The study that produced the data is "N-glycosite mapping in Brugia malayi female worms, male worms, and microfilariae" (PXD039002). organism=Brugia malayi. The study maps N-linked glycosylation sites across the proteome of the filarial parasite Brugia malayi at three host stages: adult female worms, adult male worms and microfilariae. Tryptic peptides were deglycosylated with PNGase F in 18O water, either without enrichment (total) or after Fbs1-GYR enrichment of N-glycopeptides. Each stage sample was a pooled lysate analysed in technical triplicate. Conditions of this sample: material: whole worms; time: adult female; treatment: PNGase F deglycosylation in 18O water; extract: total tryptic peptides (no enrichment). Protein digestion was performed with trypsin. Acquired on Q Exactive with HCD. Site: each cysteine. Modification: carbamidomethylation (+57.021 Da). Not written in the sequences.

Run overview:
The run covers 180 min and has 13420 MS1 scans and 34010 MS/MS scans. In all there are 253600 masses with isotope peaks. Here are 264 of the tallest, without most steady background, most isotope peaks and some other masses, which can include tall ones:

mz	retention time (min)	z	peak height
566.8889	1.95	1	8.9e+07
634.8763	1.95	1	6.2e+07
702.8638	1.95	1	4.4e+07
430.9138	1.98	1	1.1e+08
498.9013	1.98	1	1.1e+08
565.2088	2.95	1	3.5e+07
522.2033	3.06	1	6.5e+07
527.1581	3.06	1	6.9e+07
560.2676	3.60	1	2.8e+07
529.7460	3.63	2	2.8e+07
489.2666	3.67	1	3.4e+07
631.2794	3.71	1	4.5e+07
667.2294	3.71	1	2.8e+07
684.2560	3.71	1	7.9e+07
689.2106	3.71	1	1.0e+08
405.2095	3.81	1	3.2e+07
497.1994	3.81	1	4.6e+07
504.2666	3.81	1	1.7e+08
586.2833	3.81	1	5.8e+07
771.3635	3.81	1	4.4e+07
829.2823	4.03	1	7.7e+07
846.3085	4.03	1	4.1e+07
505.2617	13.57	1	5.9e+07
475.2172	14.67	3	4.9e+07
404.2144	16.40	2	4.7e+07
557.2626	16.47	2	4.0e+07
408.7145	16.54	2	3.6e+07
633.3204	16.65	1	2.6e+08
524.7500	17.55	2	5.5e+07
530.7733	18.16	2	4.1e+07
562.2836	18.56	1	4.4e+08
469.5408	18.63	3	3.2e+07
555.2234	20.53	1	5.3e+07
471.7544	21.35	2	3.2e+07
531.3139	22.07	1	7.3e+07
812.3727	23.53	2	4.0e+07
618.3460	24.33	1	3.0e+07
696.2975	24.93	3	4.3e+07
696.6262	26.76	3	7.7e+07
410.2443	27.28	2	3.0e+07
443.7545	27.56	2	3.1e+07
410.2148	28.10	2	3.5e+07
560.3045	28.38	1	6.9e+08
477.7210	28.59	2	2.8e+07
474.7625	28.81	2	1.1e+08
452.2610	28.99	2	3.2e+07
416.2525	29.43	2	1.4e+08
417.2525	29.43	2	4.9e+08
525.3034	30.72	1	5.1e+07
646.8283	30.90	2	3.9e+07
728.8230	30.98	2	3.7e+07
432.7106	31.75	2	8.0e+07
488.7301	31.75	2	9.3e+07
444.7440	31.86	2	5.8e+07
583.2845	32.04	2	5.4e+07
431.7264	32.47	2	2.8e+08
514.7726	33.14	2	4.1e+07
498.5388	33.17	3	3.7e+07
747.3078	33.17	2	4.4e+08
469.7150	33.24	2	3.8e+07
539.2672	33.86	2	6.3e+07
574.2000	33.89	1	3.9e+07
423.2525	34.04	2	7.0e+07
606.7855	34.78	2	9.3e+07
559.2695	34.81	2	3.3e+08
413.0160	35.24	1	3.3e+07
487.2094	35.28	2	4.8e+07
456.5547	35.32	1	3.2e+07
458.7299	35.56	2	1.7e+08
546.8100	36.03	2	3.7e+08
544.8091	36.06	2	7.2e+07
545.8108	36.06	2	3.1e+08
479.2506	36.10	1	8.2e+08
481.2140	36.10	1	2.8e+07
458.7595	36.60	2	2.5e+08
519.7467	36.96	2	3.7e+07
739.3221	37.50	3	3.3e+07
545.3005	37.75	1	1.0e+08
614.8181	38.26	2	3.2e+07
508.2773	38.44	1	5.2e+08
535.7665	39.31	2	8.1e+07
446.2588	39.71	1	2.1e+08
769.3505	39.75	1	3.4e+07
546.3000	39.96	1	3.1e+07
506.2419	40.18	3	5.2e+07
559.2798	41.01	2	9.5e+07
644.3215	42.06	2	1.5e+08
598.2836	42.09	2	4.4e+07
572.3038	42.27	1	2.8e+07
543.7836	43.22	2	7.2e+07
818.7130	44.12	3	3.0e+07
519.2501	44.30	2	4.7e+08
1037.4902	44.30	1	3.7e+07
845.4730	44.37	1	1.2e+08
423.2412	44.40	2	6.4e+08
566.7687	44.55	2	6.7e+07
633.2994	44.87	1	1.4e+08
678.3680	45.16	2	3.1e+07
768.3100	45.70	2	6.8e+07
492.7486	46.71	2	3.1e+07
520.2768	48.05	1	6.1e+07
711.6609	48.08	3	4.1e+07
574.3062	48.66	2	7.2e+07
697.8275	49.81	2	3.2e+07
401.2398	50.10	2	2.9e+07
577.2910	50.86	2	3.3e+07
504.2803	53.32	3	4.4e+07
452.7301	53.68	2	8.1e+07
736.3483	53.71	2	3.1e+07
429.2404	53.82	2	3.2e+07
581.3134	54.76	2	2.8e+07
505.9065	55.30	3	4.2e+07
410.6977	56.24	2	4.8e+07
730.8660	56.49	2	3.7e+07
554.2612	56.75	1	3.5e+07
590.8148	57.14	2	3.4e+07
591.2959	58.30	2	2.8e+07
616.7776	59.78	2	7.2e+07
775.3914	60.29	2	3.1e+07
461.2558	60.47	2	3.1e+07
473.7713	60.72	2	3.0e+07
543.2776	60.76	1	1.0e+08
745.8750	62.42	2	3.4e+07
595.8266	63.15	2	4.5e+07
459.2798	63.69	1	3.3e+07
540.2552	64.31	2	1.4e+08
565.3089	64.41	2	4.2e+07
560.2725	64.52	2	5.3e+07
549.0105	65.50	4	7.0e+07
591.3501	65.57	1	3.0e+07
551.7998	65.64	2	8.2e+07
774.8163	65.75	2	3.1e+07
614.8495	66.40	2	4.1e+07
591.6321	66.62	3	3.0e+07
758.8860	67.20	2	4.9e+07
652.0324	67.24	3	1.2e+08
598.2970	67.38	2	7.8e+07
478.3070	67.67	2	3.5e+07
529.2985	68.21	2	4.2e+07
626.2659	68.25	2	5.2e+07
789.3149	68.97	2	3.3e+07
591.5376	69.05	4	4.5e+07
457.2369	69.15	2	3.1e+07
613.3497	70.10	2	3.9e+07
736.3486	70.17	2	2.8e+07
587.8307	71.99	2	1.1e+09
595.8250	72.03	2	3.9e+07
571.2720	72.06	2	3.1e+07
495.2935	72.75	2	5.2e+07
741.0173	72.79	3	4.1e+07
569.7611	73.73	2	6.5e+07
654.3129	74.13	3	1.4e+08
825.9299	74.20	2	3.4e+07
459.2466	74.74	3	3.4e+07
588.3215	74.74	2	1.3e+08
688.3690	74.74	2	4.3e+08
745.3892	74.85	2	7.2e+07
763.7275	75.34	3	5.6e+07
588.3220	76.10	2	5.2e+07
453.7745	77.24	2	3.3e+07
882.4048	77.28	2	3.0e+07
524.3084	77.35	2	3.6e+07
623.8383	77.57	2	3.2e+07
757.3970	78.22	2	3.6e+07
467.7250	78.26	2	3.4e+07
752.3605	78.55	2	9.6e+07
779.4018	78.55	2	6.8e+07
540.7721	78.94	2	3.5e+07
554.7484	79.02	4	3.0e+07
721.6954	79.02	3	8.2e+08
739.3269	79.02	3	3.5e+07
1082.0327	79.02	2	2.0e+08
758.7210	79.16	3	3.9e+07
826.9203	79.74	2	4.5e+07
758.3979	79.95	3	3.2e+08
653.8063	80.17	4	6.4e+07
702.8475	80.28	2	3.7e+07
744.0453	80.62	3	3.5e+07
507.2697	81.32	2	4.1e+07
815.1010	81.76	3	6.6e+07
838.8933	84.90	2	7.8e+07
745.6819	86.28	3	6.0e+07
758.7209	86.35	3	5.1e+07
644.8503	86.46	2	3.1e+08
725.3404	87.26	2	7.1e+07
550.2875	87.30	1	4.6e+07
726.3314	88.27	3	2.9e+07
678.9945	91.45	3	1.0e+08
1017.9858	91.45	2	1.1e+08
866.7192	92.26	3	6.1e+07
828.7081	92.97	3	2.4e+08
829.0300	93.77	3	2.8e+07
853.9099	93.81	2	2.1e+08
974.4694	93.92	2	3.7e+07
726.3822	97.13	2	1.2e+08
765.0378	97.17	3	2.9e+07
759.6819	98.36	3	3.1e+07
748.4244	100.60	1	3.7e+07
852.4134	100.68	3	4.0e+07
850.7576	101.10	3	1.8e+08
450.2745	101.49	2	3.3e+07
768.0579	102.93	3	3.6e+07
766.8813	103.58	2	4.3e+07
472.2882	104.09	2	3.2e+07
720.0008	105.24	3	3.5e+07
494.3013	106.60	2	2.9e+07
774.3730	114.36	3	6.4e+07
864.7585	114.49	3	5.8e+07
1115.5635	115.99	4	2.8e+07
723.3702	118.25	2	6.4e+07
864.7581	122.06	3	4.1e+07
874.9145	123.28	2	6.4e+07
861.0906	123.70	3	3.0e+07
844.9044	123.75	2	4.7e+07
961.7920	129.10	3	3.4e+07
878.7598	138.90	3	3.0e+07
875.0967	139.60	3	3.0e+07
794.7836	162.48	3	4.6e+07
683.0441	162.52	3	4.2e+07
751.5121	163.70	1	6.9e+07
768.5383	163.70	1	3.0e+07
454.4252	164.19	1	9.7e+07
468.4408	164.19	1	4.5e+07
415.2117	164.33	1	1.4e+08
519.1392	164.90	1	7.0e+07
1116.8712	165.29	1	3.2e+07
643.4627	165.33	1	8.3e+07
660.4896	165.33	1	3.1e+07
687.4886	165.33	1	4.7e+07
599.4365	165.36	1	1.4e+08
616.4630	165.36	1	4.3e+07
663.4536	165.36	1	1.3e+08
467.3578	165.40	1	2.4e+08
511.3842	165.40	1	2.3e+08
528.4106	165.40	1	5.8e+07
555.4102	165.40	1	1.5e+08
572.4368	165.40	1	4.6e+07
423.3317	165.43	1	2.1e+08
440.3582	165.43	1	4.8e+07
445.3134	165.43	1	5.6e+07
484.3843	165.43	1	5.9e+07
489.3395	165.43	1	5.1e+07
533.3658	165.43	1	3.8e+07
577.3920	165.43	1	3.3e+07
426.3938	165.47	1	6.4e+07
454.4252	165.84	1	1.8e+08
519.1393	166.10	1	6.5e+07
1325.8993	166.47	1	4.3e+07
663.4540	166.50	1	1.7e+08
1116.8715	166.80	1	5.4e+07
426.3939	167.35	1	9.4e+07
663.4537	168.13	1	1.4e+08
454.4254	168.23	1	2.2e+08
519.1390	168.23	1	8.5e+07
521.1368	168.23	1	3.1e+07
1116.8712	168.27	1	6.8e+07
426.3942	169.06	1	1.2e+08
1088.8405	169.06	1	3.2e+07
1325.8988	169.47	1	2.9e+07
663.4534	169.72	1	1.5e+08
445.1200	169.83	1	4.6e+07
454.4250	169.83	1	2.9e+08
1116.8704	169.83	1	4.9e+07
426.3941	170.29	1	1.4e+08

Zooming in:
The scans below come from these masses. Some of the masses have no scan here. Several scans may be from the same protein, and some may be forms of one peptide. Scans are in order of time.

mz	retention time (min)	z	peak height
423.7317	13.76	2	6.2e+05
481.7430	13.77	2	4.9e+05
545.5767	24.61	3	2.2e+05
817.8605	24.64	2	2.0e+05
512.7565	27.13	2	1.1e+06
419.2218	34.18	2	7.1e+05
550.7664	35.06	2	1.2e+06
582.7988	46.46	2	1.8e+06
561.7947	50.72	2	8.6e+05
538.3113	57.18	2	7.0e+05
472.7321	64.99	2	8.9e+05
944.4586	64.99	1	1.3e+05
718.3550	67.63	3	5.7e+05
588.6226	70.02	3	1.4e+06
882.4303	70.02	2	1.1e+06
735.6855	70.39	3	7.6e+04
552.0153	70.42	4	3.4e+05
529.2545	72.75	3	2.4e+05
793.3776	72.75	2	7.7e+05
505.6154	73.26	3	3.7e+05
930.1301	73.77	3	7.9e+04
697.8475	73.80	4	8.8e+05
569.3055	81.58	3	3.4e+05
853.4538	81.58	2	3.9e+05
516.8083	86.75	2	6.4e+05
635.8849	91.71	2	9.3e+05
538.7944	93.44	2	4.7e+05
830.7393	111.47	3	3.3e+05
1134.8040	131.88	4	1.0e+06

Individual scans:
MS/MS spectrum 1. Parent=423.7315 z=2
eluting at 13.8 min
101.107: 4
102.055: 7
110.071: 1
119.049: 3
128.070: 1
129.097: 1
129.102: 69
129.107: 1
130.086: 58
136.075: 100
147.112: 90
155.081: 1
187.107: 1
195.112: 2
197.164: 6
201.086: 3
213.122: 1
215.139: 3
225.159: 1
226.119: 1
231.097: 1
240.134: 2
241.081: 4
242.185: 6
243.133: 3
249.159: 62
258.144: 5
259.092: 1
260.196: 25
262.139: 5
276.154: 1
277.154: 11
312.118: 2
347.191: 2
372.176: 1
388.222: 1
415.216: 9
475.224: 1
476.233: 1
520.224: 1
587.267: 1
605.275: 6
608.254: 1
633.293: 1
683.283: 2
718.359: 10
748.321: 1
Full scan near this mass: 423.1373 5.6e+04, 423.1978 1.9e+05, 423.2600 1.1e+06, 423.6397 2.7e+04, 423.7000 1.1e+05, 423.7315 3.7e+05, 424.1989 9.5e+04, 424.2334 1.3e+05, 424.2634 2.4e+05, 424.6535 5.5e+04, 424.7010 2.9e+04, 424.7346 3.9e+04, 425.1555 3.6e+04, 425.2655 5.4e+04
Fragment assignments:
ion	m/z
a1	101.107
immonium E	102.055
y1-H2O	129.102
y1-NH3	130.086
y1	147.112
b2-NH3	225.159
b2	242.185
y2-H2O	258.144
y2	276.154
b5-H2O^2+	277.154
y3	347.191
int LEE	372.176
prec-NH3^2+	415.216
y4	476.233
y5-H2O	587.267
y5	605.275
y6	718.359
Possible identities:
  KLEEAEK, probability 99%
From: BMA-RPN-3 (bma-rpn-3, A0A0J9Y767)

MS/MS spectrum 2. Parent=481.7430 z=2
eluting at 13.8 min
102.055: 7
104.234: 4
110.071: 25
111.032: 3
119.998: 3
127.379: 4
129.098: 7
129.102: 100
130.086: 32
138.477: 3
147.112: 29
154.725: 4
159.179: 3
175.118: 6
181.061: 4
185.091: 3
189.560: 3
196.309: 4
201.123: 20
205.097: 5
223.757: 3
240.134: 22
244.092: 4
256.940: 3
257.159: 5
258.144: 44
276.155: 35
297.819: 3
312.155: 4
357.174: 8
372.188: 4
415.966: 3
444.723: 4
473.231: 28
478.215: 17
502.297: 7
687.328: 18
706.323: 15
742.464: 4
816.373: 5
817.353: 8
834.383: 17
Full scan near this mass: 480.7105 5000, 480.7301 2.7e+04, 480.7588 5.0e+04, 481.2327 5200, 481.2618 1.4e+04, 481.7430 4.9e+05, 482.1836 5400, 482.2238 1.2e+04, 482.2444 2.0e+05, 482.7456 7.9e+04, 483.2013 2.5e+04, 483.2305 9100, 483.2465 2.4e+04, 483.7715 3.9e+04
Fragment assignments:
ion	m/z
immonium E	102.055
y1-H2O	129.102
y1-NH3	130.086
y1	147.112
int IS	201.123
b2-NH3	240.134
int QD	244.092
b2	257.159
y2-H2O	258.144
y2	276.155
int QDI	357.174
b3	372.188
prec-NH3^2+	473.231
y4	478.215
b6	687.328
y6	706.323
b7	816.373
y7-NH3	817.353
y7	834.383
Possible identities:
  KQDISDEK, probability 99%
From: BMA-SGT-1 (bma-sgt-1, A0A0H5S8D1)

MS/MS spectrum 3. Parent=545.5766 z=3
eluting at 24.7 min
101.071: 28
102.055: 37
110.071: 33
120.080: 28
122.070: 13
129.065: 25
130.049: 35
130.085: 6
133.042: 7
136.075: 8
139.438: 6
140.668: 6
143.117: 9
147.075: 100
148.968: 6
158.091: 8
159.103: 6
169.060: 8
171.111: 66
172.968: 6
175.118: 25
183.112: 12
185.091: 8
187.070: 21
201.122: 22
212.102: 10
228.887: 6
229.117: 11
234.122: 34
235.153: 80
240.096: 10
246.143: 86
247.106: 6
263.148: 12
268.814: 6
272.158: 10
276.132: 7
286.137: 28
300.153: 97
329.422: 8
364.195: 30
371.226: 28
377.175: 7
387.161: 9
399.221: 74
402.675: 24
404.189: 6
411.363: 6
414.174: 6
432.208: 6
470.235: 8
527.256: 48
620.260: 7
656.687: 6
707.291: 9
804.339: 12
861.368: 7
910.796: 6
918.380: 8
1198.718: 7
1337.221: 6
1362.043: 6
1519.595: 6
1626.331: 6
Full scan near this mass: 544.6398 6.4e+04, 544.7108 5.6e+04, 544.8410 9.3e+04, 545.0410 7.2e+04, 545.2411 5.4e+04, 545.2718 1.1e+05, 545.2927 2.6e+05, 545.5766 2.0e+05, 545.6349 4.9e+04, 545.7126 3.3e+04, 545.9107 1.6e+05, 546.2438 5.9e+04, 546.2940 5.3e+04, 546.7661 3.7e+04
Fragment assignments:
ion	m/z
a1	101.071
immonium E	102.055
immonium F	120.080
y1-NH3	158.091
y1	175.118
b2-NH3	240.096
y3	377.175
b3-NH3	387.161
y7^2+	402.675
b3	404.189
y5	620.260
y6	707.291
y7	804.339
y8	861.368
y9	918.380
Possible identities:
  QQFQGQGGPSNESDR, probability 90%
From: BMA-SGT-1 (bma-sgt-1, A0A0H5S8D1)

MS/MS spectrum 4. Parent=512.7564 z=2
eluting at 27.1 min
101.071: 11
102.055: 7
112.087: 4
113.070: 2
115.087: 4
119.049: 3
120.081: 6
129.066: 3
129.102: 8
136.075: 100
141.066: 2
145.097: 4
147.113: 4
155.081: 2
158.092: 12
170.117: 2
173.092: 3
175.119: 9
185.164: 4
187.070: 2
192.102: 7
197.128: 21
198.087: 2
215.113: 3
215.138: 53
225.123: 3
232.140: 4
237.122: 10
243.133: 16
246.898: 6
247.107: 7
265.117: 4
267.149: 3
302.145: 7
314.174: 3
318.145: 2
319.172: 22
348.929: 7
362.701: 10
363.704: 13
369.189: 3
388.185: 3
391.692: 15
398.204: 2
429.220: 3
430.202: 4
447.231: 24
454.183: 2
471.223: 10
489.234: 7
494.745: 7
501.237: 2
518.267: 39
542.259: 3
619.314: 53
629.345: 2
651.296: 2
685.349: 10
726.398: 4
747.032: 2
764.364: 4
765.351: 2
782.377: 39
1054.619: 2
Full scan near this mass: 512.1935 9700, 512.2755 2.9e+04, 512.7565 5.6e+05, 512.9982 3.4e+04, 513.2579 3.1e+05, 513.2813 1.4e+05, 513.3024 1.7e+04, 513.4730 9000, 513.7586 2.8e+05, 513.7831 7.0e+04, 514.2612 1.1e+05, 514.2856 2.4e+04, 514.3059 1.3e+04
Fragment assignments:
ion	m/z
immonium Q	101.071
a1	102.055
immonium R-NH3	112.087
immonium Y	136.075
int TA-CO	145.097
int TA-H2O	155.081
y1-NH3	158.092
int TA	173.092
y1	175.119
y2-NH3	215.113
a2	215.138
b2-H2O	225.123
y2	232.140
int YT-CO	237.122
b2	243.133
int YT-H2O	247.107
int YT	265.117
y3-NH3	302.145
y3	319.172
b3-H2O	388.185
y7^2+	391.692
y4-H2O	429.220
y4-NH3	430.202
y4	447.231
b4-H2O	489.234
y5-NH3	501.237
y5	518.267
y6	619.314
y7-H2O	764.364
y7-NH3	765.351
y7	782.377
Possible identities:
  ELYTAQSGR, probability 99%
From: Inositol-1-monophosphatase (Bm3350, A0A1I9G5X7)

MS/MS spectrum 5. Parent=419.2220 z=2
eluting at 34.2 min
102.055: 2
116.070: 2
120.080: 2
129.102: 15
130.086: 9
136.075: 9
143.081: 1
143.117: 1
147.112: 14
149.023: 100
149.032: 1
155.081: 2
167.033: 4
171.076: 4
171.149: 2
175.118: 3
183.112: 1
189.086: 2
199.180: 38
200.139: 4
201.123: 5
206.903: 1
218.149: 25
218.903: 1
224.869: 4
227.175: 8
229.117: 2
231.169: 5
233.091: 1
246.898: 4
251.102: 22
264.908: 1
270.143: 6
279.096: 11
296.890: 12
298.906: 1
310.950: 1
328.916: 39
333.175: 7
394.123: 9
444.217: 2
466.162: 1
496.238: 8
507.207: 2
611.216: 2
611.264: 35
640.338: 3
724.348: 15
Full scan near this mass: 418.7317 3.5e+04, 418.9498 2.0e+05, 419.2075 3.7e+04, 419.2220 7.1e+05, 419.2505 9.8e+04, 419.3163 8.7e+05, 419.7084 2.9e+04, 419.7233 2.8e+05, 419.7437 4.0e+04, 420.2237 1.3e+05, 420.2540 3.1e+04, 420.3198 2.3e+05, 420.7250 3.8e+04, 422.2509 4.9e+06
Fragment assignments:
ion	m/z
y1-H2O	129.102
y1-NH3	130.086
immonium Y	136.075
y1	147.112
a2	199.180
y2-H2O	200.139
y2-NH3	201.123
y2	218.149
b2	227.175
y3	333.175
int DYD	394.123
y4	496.238
int IDYD	507.207
y5	611.264
y6	724.348
Possible identities:
  IIDYDAK, probability 99%
From: Bm10182, isoform a (Bm10182, A0A1I9G841)

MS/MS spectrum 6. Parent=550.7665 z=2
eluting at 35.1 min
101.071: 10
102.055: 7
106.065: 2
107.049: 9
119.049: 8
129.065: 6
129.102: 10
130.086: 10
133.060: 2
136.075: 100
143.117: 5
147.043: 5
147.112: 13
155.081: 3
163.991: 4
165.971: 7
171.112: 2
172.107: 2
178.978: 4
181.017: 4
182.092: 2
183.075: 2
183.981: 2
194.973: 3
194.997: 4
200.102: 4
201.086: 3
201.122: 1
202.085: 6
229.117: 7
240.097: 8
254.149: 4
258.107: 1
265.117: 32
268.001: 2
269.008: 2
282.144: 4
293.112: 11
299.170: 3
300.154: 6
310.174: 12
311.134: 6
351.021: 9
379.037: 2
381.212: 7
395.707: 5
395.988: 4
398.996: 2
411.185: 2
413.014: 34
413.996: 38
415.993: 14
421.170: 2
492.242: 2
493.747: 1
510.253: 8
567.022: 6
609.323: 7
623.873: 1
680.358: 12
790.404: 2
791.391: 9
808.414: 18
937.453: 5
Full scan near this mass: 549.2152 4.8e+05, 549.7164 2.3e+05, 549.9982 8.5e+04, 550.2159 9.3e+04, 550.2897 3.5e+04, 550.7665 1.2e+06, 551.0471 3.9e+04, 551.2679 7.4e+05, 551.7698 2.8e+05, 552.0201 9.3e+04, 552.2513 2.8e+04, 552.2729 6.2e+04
Fragment assignments:
ion	m/z
immonium Q	101.071
immonium E	102.055
y1-H2O	129.102
y1-NH3	130.086
immonium Y	136.075
int AV-CO	143.117
y1	147.112
int AV	171.112
int QA-CO	172.107
int EA-H2O	183.075
int QA	200.102
int EA	201.086
int VE-CO	201.122
int VE	229.117
int EQ-H2O	240.097
int EQ	258.107
a2	265.117
int AVE-H2O	282.144
b2	293.112
int QAV	299.170
int AVE	300.154
y2	310.174
y3	381.212
y7-H2O^2+	395.707
b3	421.170
y4-H2O	492.242
y4	510.253
y5	609.323
y6	680.358
y7-H2O	790.404
y7-NH3	791.391
y7	808.414
y8	937.453
Possible identities:
  YEQAVEAYK, probability 99%
From: BMA-SGT-1 (bma-sgt-1, A0A0H5S8D1)

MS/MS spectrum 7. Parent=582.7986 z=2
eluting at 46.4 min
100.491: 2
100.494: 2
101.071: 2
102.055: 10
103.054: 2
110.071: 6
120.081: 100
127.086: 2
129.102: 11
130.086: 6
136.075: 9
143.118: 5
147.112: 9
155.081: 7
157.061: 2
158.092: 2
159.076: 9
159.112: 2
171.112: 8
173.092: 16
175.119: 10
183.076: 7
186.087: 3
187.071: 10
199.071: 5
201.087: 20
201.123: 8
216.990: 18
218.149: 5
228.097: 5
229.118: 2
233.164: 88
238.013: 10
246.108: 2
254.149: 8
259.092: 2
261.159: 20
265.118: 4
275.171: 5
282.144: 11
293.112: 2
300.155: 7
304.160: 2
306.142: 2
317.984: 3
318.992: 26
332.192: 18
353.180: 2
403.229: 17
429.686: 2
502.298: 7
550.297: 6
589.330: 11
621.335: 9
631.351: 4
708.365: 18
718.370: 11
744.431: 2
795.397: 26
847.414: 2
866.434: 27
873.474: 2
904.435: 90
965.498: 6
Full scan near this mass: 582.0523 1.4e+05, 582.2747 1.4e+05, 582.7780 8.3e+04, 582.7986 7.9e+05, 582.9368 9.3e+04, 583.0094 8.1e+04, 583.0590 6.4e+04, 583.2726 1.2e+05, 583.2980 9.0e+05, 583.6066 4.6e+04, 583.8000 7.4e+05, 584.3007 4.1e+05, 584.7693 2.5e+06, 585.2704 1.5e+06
Fragment assignments:
ion	m/z
immonium E	102.055
immonium F	120.081
y1-H2O	129.102
y1-NH3	130.086
int IG-CO	143.118
y1	147.112
int GE-CO	159.076
int IG	171.112
int AGG	186.087
int GE	187.071
y2-NH3	201.123
y2	218.149
a2	233.164
int EE	259.092
b2	261.159
y3	275.171
int IGE-H2O	282.144
int IGE	300.155
y4	332.192
y5	403.229
y6	502.298
y7	589.330
y8	718.370
y9	847.414
y10	904.435
Possible identities:
  FIGEESVAGGAK, probability 99%
From: Inositol-1-monophosphatase (Bm3350, A0A1I9G5X7)

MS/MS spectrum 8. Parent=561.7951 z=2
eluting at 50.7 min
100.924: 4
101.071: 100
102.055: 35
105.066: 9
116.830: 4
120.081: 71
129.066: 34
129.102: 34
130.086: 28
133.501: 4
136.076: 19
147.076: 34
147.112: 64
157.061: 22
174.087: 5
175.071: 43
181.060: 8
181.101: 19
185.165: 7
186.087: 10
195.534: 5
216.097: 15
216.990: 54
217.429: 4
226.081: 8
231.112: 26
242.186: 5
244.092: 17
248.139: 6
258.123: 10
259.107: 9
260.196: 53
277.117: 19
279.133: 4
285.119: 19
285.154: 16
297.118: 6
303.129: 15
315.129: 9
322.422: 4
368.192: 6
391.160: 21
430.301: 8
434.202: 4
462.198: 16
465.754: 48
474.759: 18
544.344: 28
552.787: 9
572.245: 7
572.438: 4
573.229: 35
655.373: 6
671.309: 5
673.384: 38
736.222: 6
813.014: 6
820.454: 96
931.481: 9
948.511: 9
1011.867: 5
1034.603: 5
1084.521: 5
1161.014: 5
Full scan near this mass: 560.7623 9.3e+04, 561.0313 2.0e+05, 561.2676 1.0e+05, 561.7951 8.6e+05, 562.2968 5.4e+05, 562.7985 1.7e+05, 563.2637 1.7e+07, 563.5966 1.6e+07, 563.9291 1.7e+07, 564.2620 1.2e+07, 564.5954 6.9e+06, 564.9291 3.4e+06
Fragment assignments:
ion	m/z
immonium Q	101.071
immonium E	102.055
immonium F	120.081
y1-H2O	129.102
y1-NH3	130.086
a2	147.076
y1	147.112
b2-H2O	157.061
b2	175.071
int NA	186.087
int SQ	216.097
int EN-H2O	226.081
y2-H2O	242.186
int EN	244.092
int FE-H2O	259.107
y2	260.196
int FE	277.117
b3-H2O	285.119
int NAV	285.154
int ENA-H2O	297.118
b3	303.129
int ENA	315.129
int FEN	391.160
y4	430.301
int FENA	462.198
y8-H2O^2+	465.754
y8^2+	474.759
y5	544.344
prec-H2O^2+	552.787
y6-H2O	655.373
y6	673.384
y7	820.454
y8-NH3	931.481
y8	948.511
Possible identities:
  SSQFENAVLK, probability 98%
From: BMA-SGT-1 (bma-sgt-1, A0A0H5S8D1)

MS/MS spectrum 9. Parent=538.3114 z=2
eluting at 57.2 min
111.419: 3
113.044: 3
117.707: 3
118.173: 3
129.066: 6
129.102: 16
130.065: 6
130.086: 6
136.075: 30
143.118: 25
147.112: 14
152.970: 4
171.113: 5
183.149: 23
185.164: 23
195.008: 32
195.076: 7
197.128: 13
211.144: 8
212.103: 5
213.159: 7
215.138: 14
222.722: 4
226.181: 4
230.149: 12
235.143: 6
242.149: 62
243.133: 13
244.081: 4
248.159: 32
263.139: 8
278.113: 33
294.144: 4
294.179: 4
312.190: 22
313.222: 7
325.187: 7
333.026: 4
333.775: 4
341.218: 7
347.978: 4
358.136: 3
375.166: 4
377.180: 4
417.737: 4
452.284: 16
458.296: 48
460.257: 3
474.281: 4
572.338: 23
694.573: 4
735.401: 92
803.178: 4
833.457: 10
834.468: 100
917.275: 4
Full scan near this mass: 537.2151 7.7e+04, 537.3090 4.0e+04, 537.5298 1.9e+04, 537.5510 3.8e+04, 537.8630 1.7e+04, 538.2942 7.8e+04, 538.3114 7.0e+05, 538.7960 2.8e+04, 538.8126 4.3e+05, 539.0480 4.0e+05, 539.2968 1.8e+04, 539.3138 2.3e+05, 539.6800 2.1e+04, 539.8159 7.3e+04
Fragment assignments:
ion	m/z
b2	129.066
y1-H2O	129.102
y1-NH3	130.086
immonium Y	136.075
int GI-CO	143.118
y1	147.112
int GI	171.113
int PI-CO	183.149
int IV-CO	185.164
int IT-H2O	197.128
int PI	211.144
int NP	212.103
int IV	213.159
int IT	215.138
y2-H2O	230.149
int VY-CO	235.143
b3	242.149
y2	248.159
int VY	263.139
int YN	278.113
int PIT-H2O	294.179
int PIT	312.190
a4	313.222
int NPI	325.187
b4	341.218
int YNP	375.166
int VYN	377.180
y7^2+	417.737
y4	458.296
y8^2+	474.281
y5	572.338
y6	735.401
y7	834.468
Possible identities:
  AGIVYNPITK, probability 99%
From: Inositol-1-monophosphatase (Bm3350, A0A1I9G5X7)

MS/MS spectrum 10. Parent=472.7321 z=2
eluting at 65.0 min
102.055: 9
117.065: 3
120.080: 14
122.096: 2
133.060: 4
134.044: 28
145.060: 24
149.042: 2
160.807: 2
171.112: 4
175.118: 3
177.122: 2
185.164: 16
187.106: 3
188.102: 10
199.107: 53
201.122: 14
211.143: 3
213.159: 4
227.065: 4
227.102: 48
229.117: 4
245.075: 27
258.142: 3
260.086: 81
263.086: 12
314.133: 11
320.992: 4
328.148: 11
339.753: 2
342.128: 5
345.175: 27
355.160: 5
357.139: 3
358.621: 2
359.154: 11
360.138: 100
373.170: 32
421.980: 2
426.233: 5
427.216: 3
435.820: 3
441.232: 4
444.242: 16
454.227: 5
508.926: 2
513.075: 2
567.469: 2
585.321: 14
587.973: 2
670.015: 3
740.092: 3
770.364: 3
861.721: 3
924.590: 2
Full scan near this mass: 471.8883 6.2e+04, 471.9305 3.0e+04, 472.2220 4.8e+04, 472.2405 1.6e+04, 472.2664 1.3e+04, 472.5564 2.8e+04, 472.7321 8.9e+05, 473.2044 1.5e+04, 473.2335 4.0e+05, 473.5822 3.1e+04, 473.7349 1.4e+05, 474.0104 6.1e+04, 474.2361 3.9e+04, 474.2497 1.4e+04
Fragment assignments:
ion	m/z
immonium E	102.055
a2	117.065
y1	134.044
b2	145.060
int IV-CO	185.164
int PE-CO	199.107
int DI-CO	201.122
int IP	211.143
int IV	213.159
int PE	227.102
int DI	229.117
y2-H2O	245.075
b3	260.086
y2	263.086
y3-H2O	342.128
a4	345.175
b4-H2O	355.160
y3	360.138
b4	373.170
b5-H2O	454.227
b6	585.321
Possible identities:
  SGDIVIPED, probability 99%
From: Large ribosomal subunit protein uL11 (bma-rpl-12, A0A1I9G4B5)

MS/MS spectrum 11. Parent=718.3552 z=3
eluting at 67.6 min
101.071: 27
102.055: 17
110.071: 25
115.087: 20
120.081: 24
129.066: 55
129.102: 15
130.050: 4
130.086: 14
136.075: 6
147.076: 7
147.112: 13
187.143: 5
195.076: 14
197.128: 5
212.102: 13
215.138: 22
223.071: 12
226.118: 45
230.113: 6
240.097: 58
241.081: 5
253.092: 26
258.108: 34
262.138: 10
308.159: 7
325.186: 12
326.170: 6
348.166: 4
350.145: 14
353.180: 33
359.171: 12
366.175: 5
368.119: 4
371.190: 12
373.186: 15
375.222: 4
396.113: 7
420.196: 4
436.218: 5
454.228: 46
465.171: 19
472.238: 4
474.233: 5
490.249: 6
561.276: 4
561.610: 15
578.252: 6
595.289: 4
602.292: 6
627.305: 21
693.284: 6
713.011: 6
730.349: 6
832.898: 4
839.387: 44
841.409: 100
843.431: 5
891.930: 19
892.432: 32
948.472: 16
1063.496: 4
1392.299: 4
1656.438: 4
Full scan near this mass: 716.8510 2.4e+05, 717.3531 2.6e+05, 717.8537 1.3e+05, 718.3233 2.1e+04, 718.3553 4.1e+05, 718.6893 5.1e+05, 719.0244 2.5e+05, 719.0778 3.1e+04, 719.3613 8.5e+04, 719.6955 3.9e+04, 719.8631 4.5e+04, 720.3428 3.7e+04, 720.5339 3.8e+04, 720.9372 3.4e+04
Fragment assignments:
ion	m/z
immonium Q	101.071
a1	102.055
immonium H	110.071
immonium F	120.081
y1-H2O	129.102
y1-NH3	130.086
y1	147.112
int LT-CO	187.143
int LT-H2O	197.128
int LT	215.138
int PQ	226.118
a2	230.113
b2-H2O	240.097
b2-NH3	241.081
int DH	253.092
b2	258.108
y2	262.138
int IPD	326.170
int PDH	350.145
b3-H2O	353.180
int HDI	366.175
int DHD	368.119
b3	371.190
int PQF	373.186
y3	375.222
y7^2+	420.196
b4-H2O	454.228
int PDHD	465.171
b4	472.238
int TPQF	474.233
y4	490.249
int PDHDI	578.252
int PQFTQ	602.292
y5	627.305
int PDHDID	693.284
int PQFTQQ	730.349
y14-NH3^2+	832.898
y7	839.387
y14^2+	841.409
y15^2+	891.930
y15^2+ M+1	892.432
y16^2+	948.472
y9-NH3	1063.496
Possible identities:
  EQLTPQFTQQIPDHDIDK, probability 99%
From: Bm10182, isoform a (Bm10182, A0A1I9G841)

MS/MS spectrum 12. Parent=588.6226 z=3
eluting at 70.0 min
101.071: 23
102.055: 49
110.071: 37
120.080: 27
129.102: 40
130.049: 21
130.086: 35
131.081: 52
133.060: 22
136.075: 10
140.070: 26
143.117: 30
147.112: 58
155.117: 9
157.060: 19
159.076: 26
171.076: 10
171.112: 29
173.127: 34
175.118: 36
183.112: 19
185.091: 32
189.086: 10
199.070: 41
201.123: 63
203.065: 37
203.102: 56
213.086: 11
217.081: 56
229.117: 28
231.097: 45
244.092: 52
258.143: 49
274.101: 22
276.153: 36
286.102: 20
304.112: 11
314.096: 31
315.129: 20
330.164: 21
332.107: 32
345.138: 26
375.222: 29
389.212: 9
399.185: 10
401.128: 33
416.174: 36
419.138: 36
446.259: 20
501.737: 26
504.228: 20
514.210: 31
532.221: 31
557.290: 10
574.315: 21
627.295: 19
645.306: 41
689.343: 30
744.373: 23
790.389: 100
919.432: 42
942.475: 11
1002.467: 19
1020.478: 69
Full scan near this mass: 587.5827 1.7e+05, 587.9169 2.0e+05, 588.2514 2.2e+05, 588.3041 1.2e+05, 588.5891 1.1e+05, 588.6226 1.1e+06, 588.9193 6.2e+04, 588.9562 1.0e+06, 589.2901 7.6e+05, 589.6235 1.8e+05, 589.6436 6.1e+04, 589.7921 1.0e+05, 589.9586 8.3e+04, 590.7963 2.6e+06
Fragment assignments:
ion	m/z
immonium Q	101.071
immonium E	102.055
y1-H2O	129.102
y1-NH3	130.086
int AV-CO	143.117
y1	147.112
int AV	171.112
a2	173.127
b2-H2O	183.112
int DT-CO	189.086
int DT-H2O	199.070
b2	201.123
int SD	203.065
int TE-CO	203.102
int TE-H2O	213.086
int DT	217.081
int DL	229.117
int TE	231.097
int DQ	244.092
y2-H2O	258.143
y2	276.153
int SDT-H2O	286.102
int SDT	304.112
int DTD-H2O	314.096
int DQA	315.129
int TDL	330.164
int DTD	332.107
int TDQ	345.138
y3	375.222
b4-H2O	399.185
int TDQA	416.174
int SDTD	419.138
y4	446.259
y9-H2O^2+	501.737
a5	504.228
b5-H2O	514.210
b5	532.221
y5-NH3	557.290
y5	574.315
b6-H2O	627.295
b6	645.306
y6	689.343
b7	744.373
y7	790.389
y8	919.432
y9-H2O	1002.467
y9	1020.478
Possible identities:
  LSDTDLVTETDQAVEK, probability 99%
From: Inositol-1-monophosphatase (Bm3350, A0A1I9G5X7)

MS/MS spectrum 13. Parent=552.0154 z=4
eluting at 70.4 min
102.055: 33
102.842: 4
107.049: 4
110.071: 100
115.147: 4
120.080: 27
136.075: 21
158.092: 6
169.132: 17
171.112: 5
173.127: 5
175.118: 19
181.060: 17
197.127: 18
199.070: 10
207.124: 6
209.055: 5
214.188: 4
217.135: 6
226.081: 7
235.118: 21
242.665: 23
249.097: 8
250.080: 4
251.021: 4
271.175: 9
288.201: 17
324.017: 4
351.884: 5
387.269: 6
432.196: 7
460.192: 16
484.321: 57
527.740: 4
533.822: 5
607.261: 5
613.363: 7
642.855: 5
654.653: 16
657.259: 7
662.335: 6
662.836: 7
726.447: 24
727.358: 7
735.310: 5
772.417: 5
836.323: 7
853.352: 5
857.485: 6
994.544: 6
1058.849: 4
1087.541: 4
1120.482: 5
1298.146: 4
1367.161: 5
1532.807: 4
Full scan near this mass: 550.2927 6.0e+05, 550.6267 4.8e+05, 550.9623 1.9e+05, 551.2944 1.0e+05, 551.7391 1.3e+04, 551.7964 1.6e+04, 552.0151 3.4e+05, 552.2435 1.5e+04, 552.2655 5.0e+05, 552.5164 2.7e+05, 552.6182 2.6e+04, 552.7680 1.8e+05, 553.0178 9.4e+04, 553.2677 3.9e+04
Fragment assignments:
ion	m/z
a1	102.055
immonium H	110.071
immonium F	120.080
y1-NH3	158.092
int PV-CO	169.132
y1	175.118
int PV	197.127
int PH-CO	207.124
b2-H2O	226.081
int PH	235.118
y4^2+	242.665
y2-NH3	271.175
y2	288.201
y3	387.269
b4-H2O	460.192
y4	484.321
b5-H2O	607.261
y5	613.363
y16^3+	654.653
y11^2+	662.335
y11^2+ M+1	662.836
y6	726.447
b6-H2O	735.310
y7	857.485
y8	994.544
Possible identities:
  ENPHFQEAEEHMLEPVIR, probability 99%
From: BMA-NDUF-5 (Bma-nduf-5, A0A0K0JPN4)

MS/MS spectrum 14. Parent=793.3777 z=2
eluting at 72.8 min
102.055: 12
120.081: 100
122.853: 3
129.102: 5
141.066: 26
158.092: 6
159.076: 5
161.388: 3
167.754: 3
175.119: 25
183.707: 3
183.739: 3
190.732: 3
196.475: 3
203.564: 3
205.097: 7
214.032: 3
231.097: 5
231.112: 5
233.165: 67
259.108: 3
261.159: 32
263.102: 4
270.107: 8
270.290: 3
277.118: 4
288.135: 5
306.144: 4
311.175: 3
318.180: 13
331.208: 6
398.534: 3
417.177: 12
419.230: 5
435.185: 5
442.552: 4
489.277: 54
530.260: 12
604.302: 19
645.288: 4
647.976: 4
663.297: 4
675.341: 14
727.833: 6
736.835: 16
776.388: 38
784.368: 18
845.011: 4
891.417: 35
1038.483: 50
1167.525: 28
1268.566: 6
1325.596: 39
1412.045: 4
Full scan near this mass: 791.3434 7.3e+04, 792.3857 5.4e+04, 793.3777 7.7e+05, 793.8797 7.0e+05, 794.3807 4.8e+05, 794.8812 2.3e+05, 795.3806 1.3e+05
Fragment assignments:
ion	m/z
immonium E	102.055
immonium F	120.081
int GT-H2O	141.066
y1-NH3	158.092
int GT	159.076
y1	175.119
int FG	205.097
int TE	231.097
a2	233.165
int EF-H2O	259.108
b2	261.159
int FD	263.102
int EF	277.118
int FGT-H2O	288.135
int FGT	306.144
b3	318.180
y3	331.208
b4	419.230
int FGTE	435.185
y5	489.277
b5-H2O	530.260
y6	604.302
y13^2+	663.297
y7	675.341
y14-H2O^2+	727.833
y14^2+	736.835
y8	776.388
prec-H2O^2+	784.368
y9	891.417
y10	1038.483
y11	1167.525
y12	1268.566
y13	1325.596
Possible identities:
  IFGTEFDTADGTGVR, probability 99%
From: UDP-glucose 4-epimerase (bma-gale-1, A0A0K0J7J5)

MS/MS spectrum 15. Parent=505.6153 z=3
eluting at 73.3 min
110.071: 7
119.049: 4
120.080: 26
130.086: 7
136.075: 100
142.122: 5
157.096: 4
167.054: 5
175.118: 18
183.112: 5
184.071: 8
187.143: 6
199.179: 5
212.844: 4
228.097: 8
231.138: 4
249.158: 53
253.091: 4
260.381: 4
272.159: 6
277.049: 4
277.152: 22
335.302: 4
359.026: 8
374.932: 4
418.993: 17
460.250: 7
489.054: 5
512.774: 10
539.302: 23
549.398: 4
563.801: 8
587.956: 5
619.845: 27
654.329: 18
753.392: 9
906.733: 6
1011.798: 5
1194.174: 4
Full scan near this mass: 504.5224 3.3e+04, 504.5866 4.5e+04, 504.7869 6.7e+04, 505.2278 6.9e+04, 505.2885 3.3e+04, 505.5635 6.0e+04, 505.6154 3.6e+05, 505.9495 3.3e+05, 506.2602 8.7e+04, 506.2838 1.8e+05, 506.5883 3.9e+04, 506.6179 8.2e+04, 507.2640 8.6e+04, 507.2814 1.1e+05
Fragment assignments:
ion	m/z
immonium H	110.071
immonium Y	136.075
y1	175.118
a2	249.158
int DH	253.091
int TGI	272.159
b2	277.152
y9^2+	512.774
y4	539.302
y11^2+	619.845
y5	654.329
y6	753.392
Possible identities:
  YLLTTGIVDHLNR, probability 95%
From: 26S proteasome non-ATPase regulatory subunit 5 (Bm7936, A0A0J9Y9L5)

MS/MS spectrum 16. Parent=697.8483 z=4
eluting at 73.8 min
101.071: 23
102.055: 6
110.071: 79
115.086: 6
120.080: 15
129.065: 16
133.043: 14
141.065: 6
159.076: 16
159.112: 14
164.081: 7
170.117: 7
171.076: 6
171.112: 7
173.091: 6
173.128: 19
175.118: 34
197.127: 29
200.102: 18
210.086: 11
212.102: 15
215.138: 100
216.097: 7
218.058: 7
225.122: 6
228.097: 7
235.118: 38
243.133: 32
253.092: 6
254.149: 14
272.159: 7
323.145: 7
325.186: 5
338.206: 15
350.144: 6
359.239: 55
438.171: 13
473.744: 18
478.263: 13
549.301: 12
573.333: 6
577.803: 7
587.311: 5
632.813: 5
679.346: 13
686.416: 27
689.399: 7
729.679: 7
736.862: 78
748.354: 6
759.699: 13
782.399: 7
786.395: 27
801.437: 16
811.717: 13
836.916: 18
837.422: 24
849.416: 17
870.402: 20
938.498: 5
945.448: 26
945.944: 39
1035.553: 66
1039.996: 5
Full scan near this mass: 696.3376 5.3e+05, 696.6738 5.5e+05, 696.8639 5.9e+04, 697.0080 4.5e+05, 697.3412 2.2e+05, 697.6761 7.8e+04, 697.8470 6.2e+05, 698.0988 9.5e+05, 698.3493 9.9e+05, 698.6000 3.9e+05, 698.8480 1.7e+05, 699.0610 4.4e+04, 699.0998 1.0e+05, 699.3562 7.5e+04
Fragment assignments:
ion	m/z
immonium Q	101.071
a1	102.055
immonium H	110.071
immonium C(cam)	133.043
int GT-H2O	141.065
int GT	159.076
int LG	171.112
int TA	173.091
y1	175.118
int AQ	200.102
a2	215.138
int QS	216.097
int GC	218.058
b2-H2O	225.122
int HP	235.118
b2	243.133
int HD	253.092
int LGT-H2O	254.149
int LGT	272.159
int GQH	323.145
b3-H2O	338.206
int PHD	350.144
y3	359.239
int N[Deamidated]GQH	438.171
y5	573.333
y10-H2O^2+	577.803
y12^2+	679.346
y6	686.416
y13^2+	736.862
b8-H2O	782.399
y14^2+	786.395
y7	801.437
y23^3+	811.717
y15^2+	836.916
y15^2+ M+1	837.422
y24^3+	849.416
y8	938.498
y17^2+	945.448
y17^2+ M+1	945.944
y9	1035.553
Possible identities:
  EILGTAQSVGCTVN[Deamidated]GQHPHDIVDAIR, probability 98%
From: Large ribosomal subunit protein uL11 (bma-rpl-12, A0A1I9G4B5)

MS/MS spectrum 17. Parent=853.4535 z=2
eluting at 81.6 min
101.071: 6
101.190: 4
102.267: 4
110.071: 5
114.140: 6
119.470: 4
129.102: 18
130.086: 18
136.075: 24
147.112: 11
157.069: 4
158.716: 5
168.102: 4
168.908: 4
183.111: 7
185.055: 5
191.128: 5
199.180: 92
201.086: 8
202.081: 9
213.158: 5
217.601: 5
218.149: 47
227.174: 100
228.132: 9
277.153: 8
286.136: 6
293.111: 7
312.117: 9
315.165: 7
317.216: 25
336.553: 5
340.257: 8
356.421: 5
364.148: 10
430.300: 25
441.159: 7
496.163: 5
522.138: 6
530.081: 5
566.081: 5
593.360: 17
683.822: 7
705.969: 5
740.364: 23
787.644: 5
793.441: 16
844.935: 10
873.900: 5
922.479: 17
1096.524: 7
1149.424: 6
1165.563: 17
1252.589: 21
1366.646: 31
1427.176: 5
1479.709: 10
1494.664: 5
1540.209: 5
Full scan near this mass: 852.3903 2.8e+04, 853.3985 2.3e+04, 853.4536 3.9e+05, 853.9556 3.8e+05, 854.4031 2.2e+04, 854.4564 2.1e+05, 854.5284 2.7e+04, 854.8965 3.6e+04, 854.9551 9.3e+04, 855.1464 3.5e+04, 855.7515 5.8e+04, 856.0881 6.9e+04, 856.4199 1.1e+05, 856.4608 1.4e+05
Fragment assignments:
ion	m/z
immonium Q	101.071
y1-H2O	129.102
y1-NH3	130.086
immonium Y	136.075
y1	147.112
a2	199.180
int EA	201.086
int NS	202.081
int LV	213.158
y2	218.149
b2	227.174
int LN	228.132
int YL	277.153
int EY	293.111
int LNS	315.165
y3	317.216
b3	340.257
int AEY	364.148
y4	430.300
y5	593.360
y12^2+	683.822
y13^2+	740.364
y7	793.441
prec-NH3^2+	844.935
y8	922.479
y10	1165.563
y11	1252.589
y12	1366.646
y13	1479.709
Possible identities:
  LLLNSDQEAEYLVAK, probability 99%
From: BMA-RPN-3 (bma-rpn-3, A0A0J9Y767)

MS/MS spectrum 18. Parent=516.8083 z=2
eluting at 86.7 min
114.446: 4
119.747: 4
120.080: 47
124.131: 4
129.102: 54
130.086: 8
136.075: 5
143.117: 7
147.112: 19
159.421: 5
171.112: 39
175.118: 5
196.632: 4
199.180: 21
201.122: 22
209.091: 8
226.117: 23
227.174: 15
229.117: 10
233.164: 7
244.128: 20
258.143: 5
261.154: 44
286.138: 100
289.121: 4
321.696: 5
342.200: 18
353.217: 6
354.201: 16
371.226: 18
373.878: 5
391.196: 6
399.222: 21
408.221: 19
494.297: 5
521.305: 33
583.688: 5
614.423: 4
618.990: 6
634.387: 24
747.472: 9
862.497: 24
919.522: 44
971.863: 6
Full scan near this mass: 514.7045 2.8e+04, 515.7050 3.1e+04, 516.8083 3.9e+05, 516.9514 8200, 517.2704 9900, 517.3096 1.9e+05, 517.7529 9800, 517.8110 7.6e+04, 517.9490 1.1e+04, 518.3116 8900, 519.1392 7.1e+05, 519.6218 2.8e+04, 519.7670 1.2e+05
Fragment assignments:
ion	m/z
immonium F	120.080
y1-H2O	129.102
y1-NH3	130.086
a2	143.117
y1	147.112
b2	171.112
int LL-CO	199.180
int DL-CO	201.122
int LL	227.174
int DL	229.117
y2-NH3	244.128
a3	258.143
y2	261.154
b3	286.138
int DLL	342.200
a4	371.226
y3-NH3	391.196
b4	399.222
y3	408.221
b5-H2O	494.297
y4	521.305
y5	634.387
y6	747.472
y7	862.497
y8	919.522
Possible identities:
  LGDLLLFNK, probability 99%
From: BMA-RPN-3 (bma-rpn-3, A0A0J9Y767)

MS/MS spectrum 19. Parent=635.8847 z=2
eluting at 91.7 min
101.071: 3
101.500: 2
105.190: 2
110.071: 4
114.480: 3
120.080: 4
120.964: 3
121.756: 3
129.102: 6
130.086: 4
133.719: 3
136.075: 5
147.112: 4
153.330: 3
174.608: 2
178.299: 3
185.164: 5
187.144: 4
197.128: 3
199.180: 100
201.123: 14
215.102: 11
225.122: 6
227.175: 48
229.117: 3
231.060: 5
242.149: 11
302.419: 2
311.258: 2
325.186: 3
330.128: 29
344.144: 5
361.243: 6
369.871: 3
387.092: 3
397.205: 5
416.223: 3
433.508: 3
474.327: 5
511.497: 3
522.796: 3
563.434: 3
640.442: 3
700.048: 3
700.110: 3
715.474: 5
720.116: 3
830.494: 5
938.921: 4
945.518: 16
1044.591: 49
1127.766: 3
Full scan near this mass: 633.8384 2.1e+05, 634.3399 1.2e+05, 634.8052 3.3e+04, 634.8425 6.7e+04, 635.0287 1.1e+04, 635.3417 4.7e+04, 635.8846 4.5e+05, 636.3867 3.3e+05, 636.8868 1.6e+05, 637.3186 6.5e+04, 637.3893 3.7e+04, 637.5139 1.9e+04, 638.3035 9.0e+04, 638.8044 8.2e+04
Fragment assignments:
ion	m/z
immonium Q	101.071
y1-H2O	129.102
y1-NH3	130.086
y1	147.112
a2	199.180
int DI-CO	201.123
int VD	215.102
b2	227.175
int DI	229.117
int DD	231.060
int IQ	242.149
int VDD	330.128
int DDI	344.144
y3	361.243
y4	474.327
y9^2+	522.796
y6	715.474
y7	830.494
y8	945.518
y9	1044.591
Possible identities:
  LIVDDIQLTIK, probability 99%
From: Bm10182, isoform a (Bm10182, A0A1I9G841)

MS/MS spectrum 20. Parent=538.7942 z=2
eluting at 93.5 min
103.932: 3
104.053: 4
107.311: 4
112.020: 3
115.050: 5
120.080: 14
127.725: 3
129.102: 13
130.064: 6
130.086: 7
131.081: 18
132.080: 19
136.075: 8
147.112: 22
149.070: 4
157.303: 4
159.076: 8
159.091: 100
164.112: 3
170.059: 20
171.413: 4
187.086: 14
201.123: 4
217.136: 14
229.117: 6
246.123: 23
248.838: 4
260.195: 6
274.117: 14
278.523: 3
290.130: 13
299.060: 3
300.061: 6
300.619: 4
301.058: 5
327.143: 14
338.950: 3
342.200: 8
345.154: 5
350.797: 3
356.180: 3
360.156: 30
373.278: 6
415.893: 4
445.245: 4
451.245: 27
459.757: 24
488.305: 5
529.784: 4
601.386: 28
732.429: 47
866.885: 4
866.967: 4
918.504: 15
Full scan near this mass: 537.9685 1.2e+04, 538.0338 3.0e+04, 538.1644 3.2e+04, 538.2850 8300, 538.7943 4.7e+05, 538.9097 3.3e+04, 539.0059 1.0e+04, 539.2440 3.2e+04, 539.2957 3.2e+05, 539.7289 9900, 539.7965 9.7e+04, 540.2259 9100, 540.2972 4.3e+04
Fragment assignments:
ion	m/z
immonium M	104.053
y1-H2O	129.102
y1-NH3	130.086
a2	131.081
y1	147.112
b2	159.076
immonium W	159.091
int ID-CO	201.123
int ID	229.117
int SW-CO	246.123
y2	260.195
int SW	274.117
b3-H2O	327.143
int IDI	342.200
b3	345.154
int MID	360.156
y3	373.278
y7-NH3^2+	451.245
y7^2+	459.757
y4	488.305
prec-H2O^2+	529.784
y5	601.386
y6	732.429
y7	918.504
Possible identities:
  ASWMIDIIK, probability 99%
From: Bm10182, isoform a (Bm10182, A0A1I9G841)

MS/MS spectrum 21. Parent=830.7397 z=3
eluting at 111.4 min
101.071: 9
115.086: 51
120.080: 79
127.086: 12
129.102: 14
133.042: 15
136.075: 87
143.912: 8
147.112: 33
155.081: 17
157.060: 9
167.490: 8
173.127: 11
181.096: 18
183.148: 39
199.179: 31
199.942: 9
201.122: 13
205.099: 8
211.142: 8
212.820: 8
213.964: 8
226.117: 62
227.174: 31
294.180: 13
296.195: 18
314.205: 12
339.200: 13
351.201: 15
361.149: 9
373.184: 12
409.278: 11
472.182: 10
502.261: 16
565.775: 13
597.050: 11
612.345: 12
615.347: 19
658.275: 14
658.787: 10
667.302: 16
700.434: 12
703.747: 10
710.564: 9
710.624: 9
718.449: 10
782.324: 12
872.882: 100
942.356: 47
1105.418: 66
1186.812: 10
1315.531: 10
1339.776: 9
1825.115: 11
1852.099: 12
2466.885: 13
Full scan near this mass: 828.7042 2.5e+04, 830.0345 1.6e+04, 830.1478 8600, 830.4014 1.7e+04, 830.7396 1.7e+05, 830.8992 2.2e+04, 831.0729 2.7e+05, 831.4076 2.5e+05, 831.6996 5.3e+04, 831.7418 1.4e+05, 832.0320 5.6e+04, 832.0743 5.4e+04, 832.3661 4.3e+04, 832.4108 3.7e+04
Fragment assignments:
ion	m/z
immonium Q	101.071
immonium F	120.080
int GP-CO	127.086
y1-H2O	129.102
immonium C(cam)	133.042
immonium Y	136.075
y1	147.112
int GP	155.081
int LS-CO	173.127
int PI-CO	183.148
a2	199.179
int LS	201.122
int PI	211.142
int PQ	226.117
b2	227.174
y2	294.180
b3-H2O	296.195
b3	314.205
y3	351.201
int PQF	373.184
b4-H2O	409.278
y11^2+	658.275
y6	667.302
y7	782.324
y15^2+	872.882
y8	942.356
y9	1105.418
Possible identities:
  LLSIVGYPQFGPIYCDSNDGFK, probability 99%
From: Bm10182, isoform a (Bm10182, A0A1I9G841)

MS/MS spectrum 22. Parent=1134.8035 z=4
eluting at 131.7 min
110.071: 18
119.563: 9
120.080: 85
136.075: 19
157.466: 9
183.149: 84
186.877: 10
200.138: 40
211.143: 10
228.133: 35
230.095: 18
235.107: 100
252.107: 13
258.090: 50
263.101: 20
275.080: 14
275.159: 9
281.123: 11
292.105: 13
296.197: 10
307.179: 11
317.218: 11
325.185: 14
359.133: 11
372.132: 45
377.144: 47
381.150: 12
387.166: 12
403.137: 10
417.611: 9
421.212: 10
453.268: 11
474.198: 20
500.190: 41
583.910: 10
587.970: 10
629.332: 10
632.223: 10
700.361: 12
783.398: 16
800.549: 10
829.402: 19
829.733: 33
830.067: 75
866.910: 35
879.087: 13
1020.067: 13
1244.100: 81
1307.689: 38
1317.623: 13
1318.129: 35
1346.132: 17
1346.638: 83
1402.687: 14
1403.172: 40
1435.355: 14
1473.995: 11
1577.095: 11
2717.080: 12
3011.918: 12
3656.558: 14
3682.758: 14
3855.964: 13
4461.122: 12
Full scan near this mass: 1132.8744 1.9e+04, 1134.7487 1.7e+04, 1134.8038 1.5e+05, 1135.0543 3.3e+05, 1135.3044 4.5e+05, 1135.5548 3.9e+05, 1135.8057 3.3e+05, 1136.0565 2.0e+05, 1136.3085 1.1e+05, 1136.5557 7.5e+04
Fragment assignments: nothing assigned
Possible identities: no confident match

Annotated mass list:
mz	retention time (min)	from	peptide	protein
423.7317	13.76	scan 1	KLEEAEK	bma-rpn-3
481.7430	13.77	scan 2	KQDISDEK	bma-sgt-1
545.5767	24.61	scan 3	QQFQGQGGPSNESDR	bma-sgt-1
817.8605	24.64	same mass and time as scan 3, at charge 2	QQFQGQGGPSNESDR	bma-sgt-1
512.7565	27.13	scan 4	ELYTAQSGR	Inositol-1-monophosphatase (A0A1I9G5X7)
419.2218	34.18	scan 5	IIDYDAK	Bm10182, isoform a (A0A1I9G841)
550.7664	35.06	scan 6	YEQAVEAYK	bma-sgt-1
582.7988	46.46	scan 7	FIGEESVAGGAK	Inositol-1-monophosphatase (A0A1I9G5X7)
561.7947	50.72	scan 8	SSQFENAVLK	bma-sgt-1
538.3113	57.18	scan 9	AGIVYNPITK	Inositol-1-monophosphatase (A0A1I9G5X7)
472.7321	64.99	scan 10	SGDIVIPED	bma-rpl-12
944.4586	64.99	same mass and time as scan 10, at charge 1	SGDIVIPED	bma-rpl-12
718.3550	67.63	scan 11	EQLTPQFTQQIPDHDIDK	Bm10182, isoform a (A0A1I9G841)
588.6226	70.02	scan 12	LSDTDLVTETDQAVEK	Inositol-1-monophosphatase (A0A1I9G5X7)
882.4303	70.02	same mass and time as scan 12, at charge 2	LSDTDLVTETDQAVEK	Inositol-1-monophosphatase (A0A1I9G5X7)
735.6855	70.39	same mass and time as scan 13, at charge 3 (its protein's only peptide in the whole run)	ENPHFQEAEEHMLEPVIR	Bma-nduf-5 (rests on one peptide)
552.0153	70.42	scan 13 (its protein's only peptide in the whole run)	ENPHFQEAEEHMLEPVIR	Bma-nduf-5 (rests on one peptide)
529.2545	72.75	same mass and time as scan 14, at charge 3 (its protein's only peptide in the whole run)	IFGTEFDTADGTGVR	bma-gale-1 (rests on one peptide)
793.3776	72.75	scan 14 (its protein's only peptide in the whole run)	IFGTEFDTADGTGVR	bma-gale-1 (rests on one peptide)
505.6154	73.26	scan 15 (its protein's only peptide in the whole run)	YLLTTGIVDHLNR	26S proteasome non-ATPase regulatory subunit 5 (A0A0J9Y9L5) (rests on one peptide)
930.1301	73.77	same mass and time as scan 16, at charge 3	EILGTAQSVGCTVN[Deamidated]GQHPHDIVDAIR	bma-rpl-12
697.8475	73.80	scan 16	EILGTAQSVGCTVN[Deamidated]GQHPHDIVDAIR	bma-rpl-12
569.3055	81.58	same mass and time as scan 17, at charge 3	LLLNSDQEAEYLVAK	bma-rpn-3
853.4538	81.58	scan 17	LLLNSDQEAEYLVAK	bma-rpn-3
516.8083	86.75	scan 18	LGDLLLFNK	bma-rpn-3
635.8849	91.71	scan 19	LIVDDIQLTIK	Bm10182, isoform a (A0A1I9G841)
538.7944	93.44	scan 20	ASWMIDIIK	Bm10182, isoform a (A0A1I9G841)
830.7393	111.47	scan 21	LLSIVGYPQFGPIYCDSNDGFK	Bm10182, isoform a (A0A1I9G841)
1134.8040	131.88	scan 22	not assigned	-

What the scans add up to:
- Scans 1, 17 and 18: 3 peptides of BMA-RPN-3 (bma-rpn-3, A0A0J9Y767). These scans cover residues 161-167, 350-358 and 408-422 of its 520 residues.
- Scans 2, 3, 6 and 8: 4 peptides of BMA-SGT-1 (bma-sgt-1, A0A0H5S8D1). These scans cover residues 18-25, 119-128, 189-197 and 312-326 of its 338 residues.
- Scans 4, 7, 9 and 12: 4 peptides of Inositol-1-monophosphatase (Bm3350, A0A1I9G5X7). These scans cover residues 78-93, 108-119 and 160-178 of its 320 residues.
- Scans 5, 11, 19, 20 and 21: 5 peptides of Bm10182, isoform a (Bm10182, A0A1I9G841). These scans cover residues 139-147, 156-166, 176-182, 222-243 and 289-306 of its 781 residues.
- Scans 10 and 16: 2 peptides of Large ribosomal subunit protein uL11 (bma-rpl-12, A0A1I9G4B5). These scans cover residues 131-165 of its 165 residues.